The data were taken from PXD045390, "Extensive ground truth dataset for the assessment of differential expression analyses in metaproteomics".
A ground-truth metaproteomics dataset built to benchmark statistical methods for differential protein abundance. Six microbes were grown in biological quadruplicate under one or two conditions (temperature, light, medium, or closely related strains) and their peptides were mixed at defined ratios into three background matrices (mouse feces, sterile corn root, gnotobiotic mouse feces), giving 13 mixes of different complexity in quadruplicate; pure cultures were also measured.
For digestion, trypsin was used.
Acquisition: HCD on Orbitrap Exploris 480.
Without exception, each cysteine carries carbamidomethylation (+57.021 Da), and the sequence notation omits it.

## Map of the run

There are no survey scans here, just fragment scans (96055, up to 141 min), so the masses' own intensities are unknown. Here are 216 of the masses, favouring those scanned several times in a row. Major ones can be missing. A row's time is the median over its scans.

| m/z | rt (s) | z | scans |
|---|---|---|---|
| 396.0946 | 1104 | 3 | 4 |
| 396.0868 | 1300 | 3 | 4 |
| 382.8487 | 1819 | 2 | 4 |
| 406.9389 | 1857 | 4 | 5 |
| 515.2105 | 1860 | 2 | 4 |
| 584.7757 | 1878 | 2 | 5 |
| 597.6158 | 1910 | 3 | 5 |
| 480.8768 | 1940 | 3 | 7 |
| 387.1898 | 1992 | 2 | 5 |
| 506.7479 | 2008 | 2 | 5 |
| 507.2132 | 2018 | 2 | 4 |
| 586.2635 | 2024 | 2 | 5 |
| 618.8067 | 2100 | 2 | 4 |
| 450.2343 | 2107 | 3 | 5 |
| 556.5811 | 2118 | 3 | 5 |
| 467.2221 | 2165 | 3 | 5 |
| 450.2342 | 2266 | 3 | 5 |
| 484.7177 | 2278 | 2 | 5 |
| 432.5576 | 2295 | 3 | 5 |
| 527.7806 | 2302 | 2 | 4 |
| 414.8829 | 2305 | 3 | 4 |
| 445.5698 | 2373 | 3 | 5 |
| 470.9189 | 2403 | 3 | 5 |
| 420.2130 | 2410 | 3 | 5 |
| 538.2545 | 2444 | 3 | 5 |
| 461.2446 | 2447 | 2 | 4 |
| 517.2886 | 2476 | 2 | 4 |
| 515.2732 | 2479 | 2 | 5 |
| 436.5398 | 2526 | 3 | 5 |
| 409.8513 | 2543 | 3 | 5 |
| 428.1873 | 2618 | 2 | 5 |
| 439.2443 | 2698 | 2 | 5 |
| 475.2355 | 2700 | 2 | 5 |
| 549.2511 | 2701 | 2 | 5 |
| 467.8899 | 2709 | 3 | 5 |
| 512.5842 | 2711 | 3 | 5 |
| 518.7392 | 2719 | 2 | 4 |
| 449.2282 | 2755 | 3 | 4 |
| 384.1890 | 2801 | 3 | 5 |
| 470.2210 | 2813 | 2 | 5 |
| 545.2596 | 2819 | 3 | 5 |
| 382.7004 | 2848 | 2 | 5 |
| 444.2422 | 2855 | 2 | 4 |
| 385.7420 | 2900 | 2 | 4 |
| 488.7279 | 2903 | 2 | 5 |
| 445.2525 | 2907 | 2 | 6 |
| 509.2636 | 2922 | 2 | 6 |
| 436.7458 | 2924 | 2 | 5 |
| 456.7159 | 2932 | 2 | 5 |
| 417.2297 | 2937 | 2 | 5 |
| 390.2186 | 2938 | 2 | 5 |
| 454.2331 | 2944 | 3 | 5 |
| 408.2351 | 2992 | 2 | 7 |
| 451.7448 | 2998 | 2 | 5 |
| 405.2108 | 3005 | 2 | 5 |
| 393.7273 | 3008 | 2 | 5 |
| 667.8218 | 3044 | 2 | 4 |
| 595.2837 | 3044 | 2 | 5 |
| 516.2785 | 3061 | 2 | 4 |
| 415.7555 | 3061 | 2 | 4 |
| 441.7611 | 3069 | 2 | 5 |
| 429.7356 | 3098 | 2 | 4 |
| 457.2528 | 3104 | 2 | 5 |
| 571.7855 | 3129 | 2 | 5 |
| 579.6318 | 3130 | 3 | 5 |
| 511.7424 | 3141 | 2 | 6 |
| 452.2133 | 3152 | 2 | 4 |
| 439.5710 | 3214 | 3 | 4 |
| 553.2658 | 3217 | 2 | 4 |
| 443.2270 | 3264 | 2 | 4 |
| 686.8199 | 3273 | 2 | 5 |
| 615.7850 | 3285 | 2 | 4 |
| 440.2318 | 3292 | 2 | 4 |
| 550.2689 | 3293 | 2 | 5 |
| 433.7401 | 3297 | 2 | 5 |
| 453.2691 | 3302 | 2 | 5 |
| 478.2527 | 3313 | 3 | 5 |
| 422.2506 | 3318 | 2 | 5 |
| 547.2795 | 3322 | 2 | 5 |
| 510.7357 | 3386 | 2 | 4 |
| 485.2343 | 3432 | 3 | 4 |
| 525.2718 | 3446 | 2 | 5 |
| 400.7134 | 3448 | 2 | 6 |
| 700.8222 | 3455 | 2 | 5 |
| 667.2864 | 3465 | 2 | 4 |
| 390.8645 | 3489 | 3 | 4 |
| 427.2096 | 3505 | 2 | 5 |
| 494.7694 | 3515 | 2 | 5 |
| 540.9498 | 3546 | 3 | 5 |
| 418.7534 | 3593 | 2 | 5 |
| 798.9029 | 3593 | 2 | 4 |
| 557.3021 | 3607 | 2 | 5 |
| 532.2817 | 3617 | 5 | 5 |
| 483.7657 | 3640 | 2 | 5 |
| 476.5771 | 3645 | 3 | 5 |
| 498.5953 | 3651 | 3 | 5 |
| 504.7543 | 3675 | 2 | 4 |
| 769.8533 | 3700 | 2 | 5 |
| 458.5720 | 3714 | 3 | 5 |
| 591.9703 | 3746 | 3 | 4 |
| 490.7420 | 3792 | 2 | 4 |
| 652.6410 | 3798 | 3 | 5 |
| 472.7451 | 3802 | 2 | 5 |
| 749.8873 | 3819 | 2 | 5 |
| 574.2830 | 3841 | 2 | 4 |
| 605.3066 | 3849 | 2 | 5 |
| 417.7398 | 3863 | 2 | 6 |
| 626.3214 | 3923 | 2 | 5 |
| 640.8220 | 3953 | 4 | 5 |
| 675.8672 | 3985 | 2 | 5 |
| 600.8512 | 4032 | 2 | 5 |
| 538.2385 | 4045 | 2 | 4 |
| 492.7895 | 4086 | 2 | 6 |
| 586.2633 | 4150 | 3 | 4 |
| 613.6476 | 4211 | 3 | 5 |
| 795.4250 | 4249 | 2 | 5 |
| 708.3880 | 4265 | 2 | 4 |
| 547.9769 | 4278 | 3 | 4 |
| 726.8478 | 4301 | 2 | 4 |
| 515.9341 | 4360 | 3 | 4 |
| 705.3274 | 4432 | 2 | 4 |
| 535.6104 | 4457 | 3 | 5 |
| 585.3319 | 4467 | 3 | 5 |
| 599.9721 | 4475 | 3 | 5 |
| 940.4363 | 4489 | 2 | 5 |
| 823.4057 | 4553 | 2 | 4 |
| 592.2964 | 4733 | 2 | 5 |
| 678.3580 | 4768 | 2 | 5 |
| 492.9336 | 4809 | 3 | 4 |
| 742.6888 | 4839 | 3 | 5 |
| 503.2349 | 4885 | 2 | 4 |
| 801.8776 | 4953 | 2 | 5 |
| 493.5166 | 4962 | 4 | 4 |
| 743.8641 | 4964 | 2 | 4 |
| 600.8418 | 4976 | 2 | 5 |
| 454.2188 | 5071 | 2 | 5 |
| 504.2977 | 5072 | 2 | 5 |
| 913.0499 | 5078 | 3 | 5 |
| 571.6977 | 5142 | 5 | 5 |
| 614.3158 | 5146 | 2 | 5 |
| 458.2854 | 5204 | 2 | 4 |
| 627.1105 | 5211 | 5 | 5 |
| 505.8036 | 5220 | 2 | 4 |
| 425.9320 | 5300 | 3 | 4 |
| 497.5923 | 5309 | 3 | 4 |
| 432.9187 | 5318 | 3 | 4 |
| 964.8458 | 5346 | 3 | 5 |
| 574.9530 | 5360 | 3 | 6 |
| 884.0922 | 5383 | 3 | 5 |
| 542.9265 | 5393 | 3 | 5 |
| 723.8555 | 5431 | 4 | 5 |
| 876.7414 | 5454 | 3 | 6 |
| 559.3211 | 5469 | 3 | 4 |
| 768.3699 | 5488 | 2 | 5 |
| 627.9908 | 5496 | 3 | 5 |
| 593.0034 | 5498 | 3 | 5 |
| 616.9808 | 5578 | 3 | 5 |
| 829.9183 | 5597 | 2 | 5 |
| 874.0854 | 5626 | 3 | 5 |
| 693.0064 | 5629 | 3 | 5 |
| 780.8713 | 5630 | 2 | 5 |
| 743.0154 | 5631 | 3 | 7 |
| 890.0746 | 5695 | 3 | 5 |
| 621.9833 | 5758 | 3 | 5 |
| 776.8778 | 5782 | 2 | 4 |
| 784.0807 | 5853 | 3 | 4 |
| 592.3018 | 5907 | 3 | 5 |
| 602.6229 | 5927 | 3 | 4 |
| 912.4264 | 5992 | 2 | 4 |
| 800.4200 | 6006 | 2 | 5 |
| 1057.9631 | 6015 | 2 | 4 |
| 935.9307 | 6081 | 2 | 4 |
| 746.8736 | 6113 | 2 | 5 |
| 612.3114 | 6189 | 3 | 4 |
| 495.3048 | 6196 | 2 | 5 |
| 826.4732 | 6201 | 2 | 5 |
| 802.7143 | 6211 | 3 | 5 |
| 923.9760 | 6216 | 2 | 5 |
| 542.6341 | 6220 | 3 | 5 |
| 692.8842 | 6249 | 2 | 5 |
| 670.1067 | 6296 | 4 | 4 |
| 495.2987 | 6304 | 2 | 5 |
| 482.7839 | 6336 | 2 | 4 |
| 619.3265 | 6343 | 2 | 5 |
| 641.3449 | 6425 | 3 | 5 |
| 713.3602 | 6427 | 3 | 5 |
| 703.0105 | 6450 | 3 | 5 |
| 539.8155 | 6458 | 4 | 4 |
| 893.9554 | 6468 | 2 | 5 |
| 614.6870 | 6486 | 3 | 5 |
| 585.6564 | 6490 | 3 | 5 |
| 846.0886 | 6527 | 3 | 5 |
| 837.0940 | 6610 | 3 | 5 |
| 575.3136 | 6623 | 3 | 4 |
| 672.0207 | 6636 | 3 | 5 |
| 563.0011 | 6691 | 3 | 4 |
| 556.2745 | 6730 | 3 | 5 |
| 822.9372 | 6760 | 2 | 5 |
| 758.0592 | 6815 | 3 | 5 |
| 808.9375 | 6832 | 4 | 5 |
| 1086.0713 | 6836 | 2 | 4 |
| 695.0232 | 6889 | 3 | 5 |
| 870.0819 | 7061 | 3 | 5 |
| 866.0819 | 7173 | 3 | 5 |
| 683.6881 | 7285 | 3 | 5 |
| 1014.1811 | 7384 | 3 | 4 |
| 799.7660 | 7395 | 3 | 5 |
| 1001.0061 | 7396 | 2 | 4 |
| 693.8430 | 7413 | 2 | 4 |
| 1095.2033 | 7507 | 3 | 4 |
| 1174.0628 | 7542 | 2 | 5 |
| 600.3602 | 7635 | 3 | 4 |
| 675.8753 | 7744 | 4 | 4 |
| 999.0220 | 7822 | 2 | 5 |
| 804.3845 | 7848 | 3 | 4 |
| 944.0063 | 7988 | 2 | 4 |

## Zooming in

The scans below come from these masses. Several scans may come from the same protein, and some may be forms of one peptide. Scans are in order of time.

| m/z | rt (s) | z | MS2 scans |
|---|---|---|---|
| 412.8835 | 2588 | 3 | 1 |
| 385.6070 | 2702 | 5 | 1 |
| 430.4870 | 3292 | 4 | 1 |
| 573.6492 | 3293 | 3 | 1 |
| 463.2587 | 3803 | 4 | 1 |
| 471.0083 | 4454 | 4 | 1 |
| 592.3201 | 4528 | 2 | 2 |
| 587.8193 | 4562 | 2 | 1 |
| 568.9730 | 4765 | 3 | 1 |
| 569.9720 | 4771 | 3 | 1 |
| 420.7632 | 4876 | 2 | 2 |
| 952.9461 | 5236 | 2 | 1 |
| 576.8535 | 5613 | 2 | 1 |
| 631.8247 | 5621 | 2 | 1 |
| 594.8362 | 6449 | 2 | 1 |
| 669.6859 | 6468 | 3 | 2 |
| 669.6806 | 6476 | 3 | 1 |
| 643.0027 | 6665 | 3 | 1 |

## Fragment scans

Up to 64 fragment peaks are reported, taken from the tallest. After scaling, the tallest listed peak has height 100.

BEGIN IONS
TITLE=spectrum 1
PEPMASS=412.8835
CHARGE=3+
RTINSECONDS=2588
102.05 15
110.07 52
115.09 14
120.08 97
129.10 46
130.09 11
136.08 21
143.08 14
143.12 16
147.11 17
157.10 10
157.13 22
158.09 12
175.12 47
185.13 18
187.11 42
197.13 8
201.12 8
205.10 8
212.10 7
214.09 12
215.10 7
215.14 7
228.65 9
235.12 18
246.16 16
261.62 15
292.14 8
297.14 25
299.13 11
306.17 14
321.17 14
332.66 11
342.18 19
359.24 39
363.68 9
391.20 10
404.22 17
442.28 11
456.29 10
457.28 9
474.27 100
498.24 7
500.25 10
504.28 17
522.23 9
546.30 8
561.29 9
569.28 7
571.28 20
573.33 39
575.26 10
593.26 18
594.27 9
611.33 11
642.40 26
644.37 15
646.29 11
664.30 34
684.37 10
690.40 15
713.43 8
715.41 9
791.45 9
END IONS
Fragment ions:
175.12: y1+
246.16: y2+
359.24: y3+
474.27: y4+
573.33: y5+
644.37: y6+
715.41: y7+
292.14: b3+
522.23: b5+
261.62: b5++
297.14: b6++
664.30: b7+
332.66: b7++
158.09: y1-NH3+
561.29: y11-H2O++
575.26: b6-H2O+
646.29: b7-H2O+
115.09: AA-CO internal
143.08: AA internal
157.13: LA-CO internal
185.13: LA internal
187.11: VD-CO internal
215.10: VD internal
102.05: E immonium
110.07: H immonium
Interpretation: PGHTEAAVDLAR
Confidence: 99%

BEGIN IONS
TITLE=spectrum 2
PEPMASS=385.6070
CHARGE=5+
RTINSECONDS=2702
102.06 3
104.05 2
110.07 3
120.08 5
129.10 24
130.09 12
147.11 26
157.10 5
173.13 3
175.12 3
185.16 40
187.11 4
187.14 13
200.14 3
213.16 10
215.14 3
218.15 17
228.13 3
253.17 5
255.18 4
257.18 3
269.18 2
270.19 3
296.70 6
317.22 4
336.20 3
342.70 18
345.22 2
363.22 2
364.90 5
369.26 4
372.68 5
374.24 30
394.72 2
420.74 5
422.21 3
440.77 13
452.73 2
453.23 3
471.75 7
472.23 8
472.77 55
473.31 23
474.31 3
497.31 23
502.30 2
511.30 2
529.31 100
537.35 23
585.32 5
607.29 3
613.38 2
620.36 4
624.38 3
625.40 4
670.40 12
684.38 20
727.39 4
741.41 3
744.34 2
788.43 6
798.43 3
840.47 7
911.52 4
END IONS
Fragment ions:
147.11: y1+
257.18: y4++
363.22: y6++
213.16: b2+
129.10: y1-H2O+
130.09: y1-NH3+
185.16: a2+
102.06: E immonium
110.07: H immonium
Interpretation: LVVHGHTPNDEPDIRPK
Confidence: 40%
Probable co-eluting peptide: VLRPAM[+15.9949]VGVAK, 3+, precursor 386.23. Ions: y2+ 218.15, y3+ 317.22, b3+ 369.26, y4+ 374.24, b5+ 537.35, b6+ 684.38, y8+ 788.43, b8+ 840.47

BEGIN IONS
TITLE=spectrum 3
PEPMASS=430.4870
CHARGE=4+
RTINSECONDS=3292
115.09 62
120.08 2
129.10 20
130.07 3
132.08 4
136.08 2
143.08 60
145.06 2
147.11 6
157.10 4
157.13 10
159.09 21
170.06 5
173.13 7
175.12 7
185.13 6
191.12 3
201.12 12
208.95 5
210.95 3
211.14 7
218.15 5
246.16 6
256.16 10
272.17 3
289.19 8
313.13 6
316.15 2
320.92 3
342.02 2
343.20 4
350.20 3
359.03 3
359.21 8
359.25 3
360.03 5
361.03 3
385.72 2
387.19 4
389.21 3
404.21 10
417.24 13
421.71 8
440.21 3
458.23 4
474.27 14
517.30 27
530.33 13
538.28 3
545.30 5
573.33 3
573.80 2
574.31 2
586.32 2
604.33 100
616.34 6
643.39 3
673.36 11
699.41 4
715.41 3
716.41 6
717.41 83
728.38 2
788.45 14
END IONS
Compared with scan 1, this peptide measures about 482.29 Da heavier. The peaks in common include that scan's y1+, y2+, y4+, y5+ and y7+. Moved by the same mass, divided by the ion's charge: scan 1's b6++ to 538.28 (b11++ here), b7++ to 573.80 (b12++ here).
Fragment ions:
175.12: y1+
246.16: y2+
474.27: y4+
573.33: y5+
715.41: y7+
157.10: b2+
538.28: b11++
573.80: b12++
728.38: b15-H2O++
129.10: a2+
574.31: b12++ isotope
Interpretation: GVLGRPGHTEAAVDLAR
Confidence: 90%
Probable co-eluting peptide: AALSLDAAK, 2+, precursor 430.25. Ions: b2+ 143.08, y1+ 147.11, y2+ 218.15, b3+ 256.16, y3+ 289.19, b4+ 343.20, y4+ 404.21, y5+ 517.30, y6+ 604.33, y7+ 717.41, y8+ 788.45

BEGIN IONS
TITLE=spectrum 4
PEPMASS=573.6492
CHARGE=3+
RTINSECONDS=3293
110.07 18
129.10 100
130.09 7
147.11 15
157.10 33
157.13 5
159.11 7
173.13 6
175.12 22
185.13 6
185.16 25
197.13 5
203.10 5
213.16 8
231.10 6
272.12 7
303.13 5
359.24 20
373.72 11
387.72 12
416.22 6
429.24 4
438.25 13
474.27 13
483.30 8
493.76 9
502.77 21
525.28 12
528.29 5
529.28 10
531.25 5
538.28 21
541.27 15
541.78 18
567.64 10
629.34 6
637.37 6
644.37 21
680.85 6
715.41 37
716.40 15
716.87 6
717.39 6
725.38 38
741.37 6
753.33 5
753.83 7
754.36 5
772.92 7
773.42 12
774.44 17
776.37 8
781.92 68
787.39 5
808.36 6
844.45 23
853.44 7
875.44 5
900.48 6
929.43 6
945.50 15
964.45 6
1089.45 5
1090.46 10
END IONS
The same neutral mass as scan 3, at another charge and at about the same time. The peaks in common include that scan's b2+, b11++, y1+, y4+ and y7+.
Fragment ions:
175.12: y1+
359.24: y3+
474.27: y4+
644.37: y6+
715.41: y7+
844.45: y8+
945.50: y9+
541.78: y10++
725.38: y14++
781.92: y15++
157.10: b2+
483.30: b5+
637.37: b7+
774.44: b8+
387.72: b8++
438.25: b9++
502.77: b10++
538.28: b11++
680.85: b14++
772.92: b16++
716.87: y14-NH3++
773.42: y15-NH3++
429.24: b9-H2O++
493.76: b10-H2O++
529.28: b11-H2O++
129.10: a2+
567.64: precursor-H2O+++
157.13: LA-CO internal
185.13: LA internal
185.16: VL-CO internal
203.10: TE-CO internal
213.16: VL internal
231.10: TE internal
272.12: EAA internal
110.07: H immonium
Interpretation: GVLGRPGHTEAAVDLAR
Confidence: 99%

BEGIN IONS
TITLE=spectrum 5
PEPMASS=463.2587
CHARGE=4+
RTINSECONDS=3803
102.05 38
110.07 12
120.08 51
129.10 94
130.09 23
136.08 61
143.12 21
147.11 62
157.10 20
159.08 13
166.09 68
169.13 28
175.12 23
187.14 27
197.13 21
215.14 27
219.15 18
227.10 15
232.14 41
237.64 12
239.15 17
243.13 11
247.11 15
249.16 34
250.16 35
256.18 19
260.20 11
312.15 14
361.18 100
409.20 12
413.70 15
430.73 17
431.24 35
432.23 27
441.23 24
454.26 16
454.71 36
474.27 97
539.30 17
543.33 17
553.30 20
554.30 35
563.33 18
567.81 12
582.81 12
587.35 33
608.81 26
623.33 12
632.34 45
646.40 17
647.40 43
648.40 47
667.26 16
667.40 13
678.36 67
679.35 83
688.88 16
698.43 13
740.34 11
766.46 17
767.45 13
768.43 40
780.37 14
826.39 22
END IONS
Fragment ions:
175.12: y1+
232.14: y2+
361.18: y3+
474.27: y4+
237.64: y4++
587.35: y5+
256.18: b2+
539.30: b5+
766.46: b7+
567.81: b11++
632.34: b12++
688.88: b13++
239.15: b2-NH3+
120.08: b2-NH3++
623.33: b12-H2O++
312.15: PVD internal
102.05: E immonium
Interpretation: VRPGEKVPVDGELLEGR
Confidence: 99%

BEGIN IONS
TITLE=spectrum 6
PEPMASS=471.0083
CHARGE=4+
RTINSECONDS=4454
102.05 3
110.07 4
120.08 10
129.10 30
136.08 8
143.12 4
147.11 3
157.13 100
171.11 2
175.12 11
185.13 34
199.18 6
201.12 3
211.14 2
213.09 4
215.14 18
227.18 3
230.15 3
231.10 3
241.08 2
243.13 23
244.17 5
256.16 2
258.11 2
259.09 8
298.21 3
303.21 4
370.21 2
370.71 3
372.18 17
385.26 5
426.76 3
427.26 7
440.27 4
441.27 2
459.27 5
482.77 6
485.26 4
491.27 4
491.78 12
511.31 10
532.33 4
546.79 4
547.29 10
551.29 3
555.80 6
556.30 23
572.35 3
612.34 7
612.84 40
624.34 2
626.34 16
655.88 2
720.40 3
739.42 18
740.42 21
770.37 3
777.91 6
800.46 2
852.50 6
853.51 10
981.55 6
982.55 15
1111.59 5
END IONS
Fragment ions:
175.12: y1+
385.26: y3+
532.33: y4+
655.88: y11++
720.40: y12++
777.91: y13++
551.29: y14+++
230.15: b2+
102.05: E immonium
110.07: H immonium
120.08: F immonium
Interpretation: TKPDEFARPGHIFPLR
Confidence: 90%
Probable co-eluting peptide: AIIEEILDAHKR, 3+, precursor 469.94. Ions: b2+ 185.13, b3+ 298.21, y2+ 303.21, b4+ 427.26, y3+ 440.27, y4+ 511.31, b5+ 556.30, y5+ 626.34, y6+ 739.42, y7+ 852.50, y8+ 981.55

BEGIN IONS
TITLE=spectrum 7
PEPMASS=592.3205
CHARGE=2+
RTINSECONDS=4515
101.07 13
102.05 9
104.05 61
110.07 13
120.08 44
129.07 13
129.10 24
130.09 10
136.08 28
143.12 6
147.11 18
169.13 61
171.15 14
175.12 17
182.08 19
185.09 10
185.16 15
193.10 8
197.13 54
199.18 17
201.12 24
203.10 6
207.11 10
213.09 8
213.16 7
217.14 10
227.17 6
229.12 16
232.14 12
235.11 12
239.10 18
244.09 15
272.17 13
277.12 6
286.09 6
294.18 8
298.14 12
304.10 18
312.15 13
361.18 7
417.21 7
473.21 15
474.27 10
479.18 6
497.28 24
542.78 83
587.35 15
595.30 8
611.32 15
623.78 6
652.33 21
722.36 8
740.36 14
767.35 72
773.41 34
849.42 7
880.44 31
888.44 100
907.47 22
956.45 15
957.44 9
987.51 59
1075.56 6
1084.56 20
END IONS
Against scan 5, the neutral mass is about 666.38 Da lighter. Shared peaks include scan 5's y1+, y2+, y3+, y4+ and y5+.
Fragment ions:
175.12: y1+
232.14: y2+
361.18: y3+
474.27: y4+
587.35: y5+
294.18: y5++
773.41: y7+
888.44: y8+
987.51: y9+
1084.56: y10+
542.78: y10++
197.13: b2+
169.13: a2+
312.15: PVD internal
102.05: E immonium
Interpretation: VPVDGELLEGR
Confidence: 99%
Probable co-eluting peptide: GDMLDGETAFK, 2+, precursor 592.27. Ions: y1+ 147.11, b3+ 304.10, y6+ 652.33, y7+ 767.35, y8+ 880.44

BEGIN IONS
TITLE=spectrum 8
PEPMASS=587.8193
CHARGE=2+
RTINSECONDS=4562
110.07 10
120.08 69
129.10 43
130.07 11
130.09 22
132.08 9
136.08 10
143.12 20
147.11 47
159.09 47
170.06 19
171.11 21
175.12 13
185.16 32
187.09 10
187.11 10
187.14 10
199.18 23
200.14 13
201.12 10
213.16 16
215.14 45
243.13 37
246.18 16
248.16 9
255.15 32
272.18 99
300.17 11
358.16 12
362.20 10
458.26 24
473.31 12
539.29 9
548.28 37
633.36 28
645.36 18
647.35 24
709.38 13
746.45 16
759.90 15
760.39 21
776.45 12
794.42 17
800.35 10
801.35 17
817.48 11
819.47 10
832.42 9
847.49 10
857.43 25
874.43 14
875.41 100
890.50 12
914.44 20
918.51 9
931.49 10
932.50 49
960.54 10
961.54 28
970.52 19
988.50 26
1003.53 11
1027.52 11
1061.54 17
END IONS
Fragment ions:
147.11: y1+
362.20: y4+
633.36: y7+
746.45: y8+
817.48: y9+
932.50: y10+
1061.54: y11+
243.13: b2+
358.16: b3+
129.10: y1-H2O+
130.09: y1-NH3+
187.11: y2-NH3+
458.26: y5-NH3+
215.14: a2+
Interpretation: IEDAISAIASGK
Confidence: 99%
Probable co-eluting peptide: KTQLVGDDLFVTNSAR, 3+, precursor 588.65. Ions: y1+ 175.12, y5+ 548.28, y6+ 647.35, y7+ 794.42, b8+ 857.43, b9+ 970.52

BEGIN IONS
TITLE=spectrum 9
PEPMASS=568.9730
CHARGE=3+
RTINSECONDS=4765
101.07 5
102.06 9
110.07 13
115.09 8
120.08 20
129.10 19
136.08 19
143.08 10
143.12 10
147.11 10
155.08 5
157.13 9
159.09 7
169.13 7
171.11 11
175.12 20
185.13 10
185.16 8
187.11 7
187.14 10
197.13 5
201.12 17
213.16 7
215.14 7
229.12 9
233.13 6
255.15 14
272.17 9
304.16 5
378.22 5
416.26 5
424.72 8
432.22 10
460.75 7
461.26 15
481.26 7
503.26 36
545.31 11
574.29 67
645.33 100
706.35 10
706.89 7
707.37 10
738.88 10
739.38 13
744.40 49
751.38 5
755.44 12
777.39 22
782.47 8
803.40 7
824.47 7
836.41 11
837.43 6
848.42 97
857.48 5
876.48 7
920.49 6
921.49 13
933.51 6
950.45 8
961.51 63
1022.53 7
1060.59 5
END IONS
Fragment ions:
175.12: y1+
304.16: y2+
432.22: y3+
503.26: y4+
574.29: y5+
645.33: y6+
744.40: y7+
857.48: y8+
706.35: b7+
777.39: b8+
848.42: b9+
424.72: b9++
961.51: b10+
481.26: b10++
933.51: a10+
115.09: AA-CO internal
143.08: AA internal
143.12: VA-CO internal
157.13: LA-CO internal
171.11: VA internal
185.13: LA internal
185.16: IV-CO internal
213.16: IV internal
101.07: Q immonium
102.06: E immonium
110.07: H immonium
Interpretation: ASEHPLAAAIVAAAQER
Confidence: 99%

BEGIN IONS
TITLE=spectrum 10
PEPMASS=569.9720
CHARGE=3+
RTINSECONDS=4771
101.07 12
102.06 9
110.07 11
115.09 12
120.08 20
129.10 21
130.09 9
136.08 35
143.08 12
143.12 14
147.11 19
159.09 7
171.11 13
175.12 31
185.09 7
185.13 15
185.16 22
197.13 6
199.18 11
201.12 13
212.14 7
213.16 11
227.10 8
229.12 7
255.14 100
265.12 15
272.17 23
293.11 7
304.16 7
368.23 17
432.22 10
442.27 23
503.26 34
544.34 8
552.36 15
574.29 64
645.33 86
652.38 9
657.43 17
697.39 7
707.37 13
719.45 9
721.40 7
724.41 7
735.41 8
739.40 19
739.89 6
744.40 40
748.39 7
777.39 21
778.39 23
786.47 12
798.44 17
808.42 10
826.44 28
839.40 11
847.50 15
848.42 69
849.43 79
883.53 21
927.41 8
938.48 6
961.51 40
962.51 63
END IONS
Fragment ions:
175.12: y1+
304.16: y2+
432.22: y3+
503.26: y4+
574.29: y5+
645.33: y6+
744.40: y7+
777.39: b8+
848.42: b9+
961.51: b10+
808.42: y16-H2O++
101.07: Q immonium
102.06: E immonium
110.07: H immonium
778.39: b8+ isotope
849.43: b9+ isotope
962.51: b10+ isotope
Interpretation: ASEHPLAAAIVAAAQER with an M+3 precursor
Confidence: 99%

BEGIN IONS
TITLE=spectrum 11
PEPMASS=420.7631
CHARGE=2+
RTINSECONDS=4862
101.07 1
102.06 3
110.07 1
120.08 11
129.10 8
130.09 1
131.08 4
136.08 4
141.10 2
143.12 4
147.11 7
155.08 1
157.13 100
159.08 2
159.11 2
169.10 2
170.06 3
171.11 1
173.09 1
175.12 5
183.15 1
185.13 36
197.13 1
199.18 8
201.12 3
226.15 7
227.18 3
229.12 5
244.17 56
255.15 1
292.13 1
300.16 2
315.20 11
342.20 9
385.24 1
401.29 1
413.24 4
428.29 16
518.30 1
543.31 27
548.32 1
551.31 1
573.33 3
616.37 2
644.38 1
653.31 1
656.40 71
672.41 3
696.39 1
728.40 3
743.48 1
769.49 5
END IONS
Fragment ions:
147.11: y1+
244.17: y2+
315.20: y3+
428.29: y4+
543.31: y5+
656.40: y6+
769.49: y7+
385.24: y7++
185.13: b2+
413.24: b4+
129.10: y1-H2O+
130.09: y1-NH3+
226.15: y2-H2O+
157.13: a2+
141.10: AP-CO internal
169.10: AP internal
199.18: LL-CO internal
201.12: LD-CO internal
227.18: LL internal
229.12: LD internal
300.16: DLA internal
342.20: LLD internal
Interpretation: ALLDLAPK
Confidence: 99%

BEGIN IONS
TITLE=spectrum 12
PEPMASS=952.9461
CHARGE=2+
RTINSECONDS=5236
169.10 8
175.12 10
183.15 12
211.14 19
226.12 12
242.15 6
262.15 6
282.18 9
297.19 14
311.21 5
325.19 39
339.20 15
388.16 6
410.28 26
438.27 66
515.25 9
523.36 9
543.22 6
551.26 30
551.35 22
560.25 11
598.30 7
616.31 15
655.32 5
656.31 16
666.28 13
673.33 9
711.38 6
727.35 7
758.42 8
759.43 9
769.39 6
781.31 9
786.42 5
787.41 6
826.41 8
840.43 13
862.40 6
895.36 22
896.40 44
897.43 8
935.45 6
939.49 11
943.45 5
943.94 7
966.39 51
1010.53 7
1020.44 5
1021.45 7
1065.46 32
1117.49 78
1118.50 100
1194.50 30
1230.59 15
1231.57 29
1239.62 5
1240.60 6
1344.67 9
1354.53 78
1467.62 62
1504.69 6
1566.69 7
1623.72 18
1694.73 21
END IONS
Fragment ions:
175.12: y1+
262.15: y2+
551.26: y5+
666.28: y6+
781.31: y7+
895.36: y8+
966.39: y9+
1065.46: y10+
1194.50: y11+
1354.53: y12+
1467.62: y13+
1566.69: y14+
1623.72: y15+
1694.73: y16+
896.40: y17++
211.14: b2+
282.18: b3+
339.20: b4+
438.27: b5+
551.35: b6+
711.38: b7+
840.43: b8+
939.49: b9+
1010.53: b10+
183.15: a2+
311.21: a4+
410.28: a5+
523.36: a6+
943.94: precursor-H2O++
169.10: PA internal
226.12: PAG internal
325.19: PAGV internal
598.30: PAGVIC internal
Interpretation: IPAGVICEVANDDGTMSR
Confidence: 99%

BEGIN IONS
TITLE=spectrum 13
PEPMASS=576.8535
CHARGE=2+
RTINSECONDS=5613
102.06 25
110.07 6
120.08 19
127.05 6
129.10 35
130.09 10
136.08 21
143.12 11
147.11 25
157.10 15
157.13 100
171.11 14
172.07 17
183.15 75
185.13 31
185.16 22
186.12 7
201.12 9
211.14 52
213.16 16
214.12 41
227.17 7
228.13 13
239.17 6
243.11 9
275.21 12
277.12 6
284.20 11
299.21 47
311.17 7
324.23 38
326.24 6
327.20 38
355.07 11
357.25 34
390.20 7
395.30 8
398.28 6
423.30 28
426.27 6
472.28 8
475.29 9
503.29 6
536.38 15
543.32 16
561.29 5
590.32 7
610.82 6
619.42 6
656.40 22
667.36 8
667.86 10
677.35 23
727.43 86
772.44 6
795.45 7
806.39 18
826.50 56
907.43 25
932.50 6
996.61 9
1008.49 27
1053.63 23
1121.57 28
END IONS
Fragment ions:
147.11: y1+
357.25: y3+
472.28: y4+
543.32: y5+
656.40: y6+
727.43: y7+
826.50: y8+
996.61: y10+
1053.63: y11+
157.10: b2+
214.12: b3+
327.20: b4+
426.27: b5+
130.09: y1-NH3+
129.10: a2+
186.12: a3+
299.21: a4+
228.13: GGL internal
284.20: LVA internal
Interpretation: VGGLVAIADPIK
Confidence: 99%
Probable co-eluting peptide: AIPILVLTTESDAEKK, 3+, precursor 576.66. Ions: b2+ 185.13, y2+ 275.21, y4+ 475.29, y5+ 590.32, y6+ 677.35, y7+ 806.39, y8+ 907.43, y9+ 1008.49, y10+ 1121.57

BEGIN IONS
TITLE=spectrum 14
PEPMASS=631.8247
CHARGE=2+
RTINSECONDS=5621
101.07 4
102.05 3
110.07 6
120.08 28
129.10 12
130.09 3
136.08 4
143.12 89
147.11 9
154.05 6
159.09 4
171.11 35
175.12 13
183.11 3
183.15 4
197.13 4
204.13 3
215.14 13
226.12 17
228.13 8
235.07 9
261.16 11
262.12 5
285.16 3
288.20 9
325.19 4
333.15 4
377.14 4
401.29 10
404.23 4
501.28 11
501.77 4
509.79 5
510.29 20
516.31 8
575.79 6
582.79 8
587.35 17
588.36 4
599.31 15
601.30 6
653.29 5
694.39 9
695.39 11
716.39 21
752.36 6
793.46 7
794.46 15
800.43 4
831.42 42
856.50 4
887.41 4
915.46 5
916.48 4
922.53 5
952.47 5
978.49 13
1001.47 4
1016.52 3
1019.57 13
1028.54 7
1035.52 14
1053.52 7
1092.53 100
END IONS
Fragment ions:
175.12: y1+
288.20: y2+
401.29: y3+
516.31: y4+
587.35: y5+
716.39: y6+
831.42: y7+
978.49: y8+
1035.52: y9+
1092.53: y10+
171.11: b2+
228.13: b3+
285.16: b4+
143.12: a2+
262.12: GGF internal
102.05: E immonium
120.08: F immonium
Interpretation: AVGGFDEADLLR
Confidence: 99%
Probable co-eluting peptide: LPTSLVSEFDR, 2+, precursor 632.33. Ions: y5+ 653.29, y6+ 752.36, y8+ 952.47, y9+ 1053.52

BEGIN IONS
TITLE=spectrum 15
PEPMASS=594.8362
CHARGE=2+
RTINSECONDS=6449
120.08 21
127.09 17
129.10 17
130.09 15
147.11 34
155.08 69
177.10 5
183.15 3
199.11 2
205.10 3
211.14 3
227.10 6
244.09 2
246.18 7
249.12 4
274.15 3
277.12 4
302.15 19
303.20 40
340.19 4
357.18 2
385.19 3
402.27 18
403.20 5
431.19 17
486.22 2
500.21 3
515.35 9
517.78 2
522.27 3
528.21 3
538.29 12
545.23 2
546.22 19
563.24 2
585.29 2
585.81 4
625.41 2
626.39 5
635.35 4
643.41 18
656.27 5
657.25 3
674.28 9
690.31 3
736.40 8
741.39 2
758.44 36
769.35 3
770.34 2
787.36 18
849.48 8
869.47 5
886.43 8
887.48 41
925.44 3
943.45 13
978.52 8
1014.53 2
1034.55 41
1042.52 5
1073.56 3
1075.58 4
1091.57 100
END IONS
Fragment ions:
522.27: y4+
635.35: y5+
736.40: y6+
849.48: y7+
978.52: y8+
1075.58: y9+
538.29: y9++
211.14: b2+
340.19: b3+
183.15: a2+
120.08: F immonium
Interpretation: LPELTLFAER
Confidence: 90%

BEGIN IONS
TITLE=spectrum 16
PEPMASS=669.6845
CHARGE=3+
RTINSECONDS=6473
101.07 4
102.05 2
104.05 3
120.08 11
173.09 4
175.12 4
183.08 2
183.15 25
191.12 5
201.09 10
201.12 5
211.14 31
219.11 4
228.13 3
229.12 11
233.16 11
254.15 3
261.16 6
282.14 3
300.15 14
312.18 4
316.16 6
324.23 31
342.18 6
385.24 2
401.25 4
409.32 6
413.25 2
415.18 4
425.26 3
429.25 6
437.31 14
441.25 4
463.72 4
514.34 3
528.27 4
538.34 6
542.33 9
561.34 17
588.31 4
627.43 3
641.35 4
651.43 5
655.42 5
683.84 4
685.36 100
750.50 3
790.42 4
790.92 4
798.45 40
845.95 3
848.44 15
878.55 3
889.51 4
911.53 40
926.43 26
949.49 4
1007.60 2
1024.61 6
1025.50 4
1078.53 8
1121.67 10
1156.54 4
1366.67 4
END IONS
Fragment ions:
926.43: y8+
463.72: y8++
1025.50: y9+
1156.54: y10+
1366.67: y12+
683.84: y12++
229.12: b2+
300.15: b3+
528.27: b5+
641.35: b6+
282.14: b3-H2O+
201.12: a2+
102.05: E immonium
104.05: M immonium
Interpretation: LDALDIPLMVPNNTESHK
Confidence: 90%
Probable co-eluting peptide: FAPIILPGADVAR, 2+, precursor 670.39. Ions: y1+ 175.12, b2+ 219.11, b3+ 316.16, b4+ 429.25, b5+ 542.33, y6+ 588.31, b6+ 655.42, y7+ 685.36, y8+ 798.45, y9+ 911.53, y10+ 1024.61, y11+ 1121.67

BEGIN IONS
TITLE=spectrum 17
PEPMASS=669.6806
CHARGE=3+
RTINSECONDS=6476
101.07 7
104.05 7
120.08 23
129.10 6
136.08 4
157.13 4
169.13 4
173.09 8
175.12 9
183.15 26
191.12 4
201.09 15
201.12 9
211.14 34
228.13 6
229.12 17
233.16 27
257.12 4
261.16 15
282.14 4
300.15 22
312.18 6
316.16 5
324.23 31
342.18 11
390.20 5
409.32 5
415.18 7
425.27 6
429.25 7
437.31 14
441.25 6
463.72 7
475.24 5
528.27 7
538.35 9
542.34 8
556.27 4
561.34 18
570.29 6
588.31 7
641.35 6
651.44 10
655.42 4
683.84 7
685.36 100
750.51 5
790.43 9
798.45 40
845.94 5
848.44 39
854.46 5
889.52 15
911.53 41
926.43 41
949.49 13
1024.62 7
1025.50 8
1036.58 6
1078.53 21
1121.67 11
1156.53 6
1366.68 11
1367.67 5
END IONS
The same precursor as scan 16 and at about the same time. Shared peaks include scan 16's b5+, b6+, y8+, y8++, y9+, y10+, y12+ and y12++.
Fragment ions:
926.43: y8+
463.72: y8++
1025.50: y9+
1156.53: y10+
1366.68: y12+
683.84: y12++
229.12: b2+
300.15: b3+
528.27: b5+
641.35: b6+
129.10: y1-H2O+
282.14: b3-H2O+
201.12: a2+
104.05: M immonium
Interpretation: LDALDIPLMVPNNTESHK
Confidence: 90%
Probable co-eluting peptide: FAPIILPGADVAR, 2+, precursor 670.39. Ions: y1+ 175.12, b3+ 316.16, b4+ 429.25, y6+ 588.31, b6+ 655.42, y7+ 685.36, y8+ 798.45, y9+ 911.53, y11+ 1121.67

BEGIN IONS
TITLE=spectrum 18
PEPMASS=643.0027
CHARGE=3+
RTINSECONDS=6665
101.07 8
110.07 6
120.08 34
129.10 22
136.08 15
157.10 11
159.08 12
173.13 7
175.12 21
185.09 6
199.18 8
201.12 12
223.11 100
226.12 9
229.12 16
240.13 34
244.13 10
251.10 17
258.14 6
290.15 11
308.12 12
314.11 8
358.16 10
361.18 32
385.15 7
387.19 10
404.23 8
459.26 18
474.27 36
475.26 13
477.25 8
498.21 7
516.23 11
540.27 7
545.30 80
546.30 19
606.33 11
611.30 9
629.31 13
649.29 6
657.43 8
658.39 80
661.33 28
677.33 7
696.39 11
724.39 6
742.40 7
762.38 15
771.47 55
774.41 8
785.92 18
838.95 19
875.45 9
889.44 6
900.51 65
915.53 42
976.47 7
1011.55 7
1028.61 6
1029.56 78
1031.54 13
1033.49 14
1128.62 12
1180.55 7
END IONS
Fragment ions:
459.26: y5+
606.33: y6+
915.53: y9+
1028.61: y10+
696.39: y13++
838.95: y16++
251.10: b2+
308.12: b3+
129.10: y1-H2O+
201.12: y2-NH3+
258.14: y3-NH3+
223.11: a2+
477.25: PEHL internal
110.07: H immonium
120.08: F immonium
136.08: Y immonium
Interpretation: SYGLDPEHLPLVFPSGAK
Confidence: 90%
Probable co-eluting peptide: ASVEELLAIADR, 2+, precursor 643.85. Ions: b2+ 159.08, y1+ 175.12, y2+ 290.15, y3+ 361.18, b4+ 387.19, y4+ 474.27, y5+ 545.30, b6+ 629.31, y6+ 658.39, b7+ 742.40, y7+ 771.47, y8+ 900.51, y9+ 1029.56

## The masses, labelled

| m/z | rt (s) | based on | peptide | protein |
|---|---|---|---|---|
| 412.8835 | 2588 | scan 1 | PGHTEAAVDLAR | ribA1 |
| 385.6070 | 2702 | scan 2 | LVVHGHTPNDEPDIRPK (only a guess) | Serine/threonine protein phosphatase (Q1MCQ2), if the peptide is right |
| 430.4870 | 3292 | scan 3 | GVLGRPGHTEAAVDLAR | ribA1 |
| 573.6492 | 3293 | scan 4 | GVLGRPGHTEAAVDLAR | ribA1 |
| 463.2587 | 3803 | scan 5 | VRPGEKVPVDGELLEGR | Cation transporting P-type ATPase (Q1MI24) |
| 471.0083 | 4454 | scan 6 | TKPDEFARPGHIFPLR | ribA1 |
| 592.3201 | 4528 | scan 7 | VPVDGELLEGR | Cation transporting P-type ATPase (Q1MI24) |
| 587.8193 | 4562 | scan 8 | IEDAISAIASGK | ribA1 |
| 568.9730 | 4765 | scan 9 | ASEHPLAAAIVAAAQER | Cation transporting P-type ATPase (Q1MI24) |
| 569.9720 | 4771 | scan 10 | ASEHPLAAAIVAAAQER with an M+3 precursor | Cation transporting P-type ATPase (Q1MI24) |
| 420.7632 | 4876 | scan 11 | ALLDLAPK | Cation transporting P-type ATPase (Q1MI24) |
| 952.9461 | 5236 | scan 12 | IPAGVICEVANDDGTMSR | ribA1 |
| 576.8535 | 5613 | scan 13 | VGGLVAIADPIK | Cation transporting P-type ATPase (Q1MI24) |
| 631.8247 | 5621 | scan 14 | AVGGFDEADLLR | Cation transporting P-type ATPase (Q1MI24) |
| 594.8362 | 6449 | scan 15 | LPELTLFAER | ribA1 |
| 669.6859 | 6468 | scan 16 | LDALDIPLMVPNNTESHK | ribA1 |
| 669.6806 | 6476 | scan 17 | LDALDIPLMVPNNTESHK | ribA1 |
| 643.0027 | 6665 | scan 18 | SYGLDPEHLPLVFPSGAK | Serine/threonine protein phosphatase (Q1MCQ2) |

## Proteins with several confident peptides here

- Scans 1, 3, 4, 6, 8, 12, 15, 16 and 17: 7 peptides of 3,4-dihydroxy-2-butanone 4-phosphate synthase (ribA1, Q1MFQ9, Rhizobium johnstonii). These scans cover residues 6-17, 65-82, 116-131, 136-152 and 157-184 of its 211 residues.
- Scans 5, 7, 9, 10, 11, 13 and 14: 6 peptides of Cation transporting P-type ATPase (RL1892, Q1MI24, Rhizobium johnstonii). These scans cover residues 220-227, 254-270, 445-456, 464-480 and 548-559 of its 740 residues.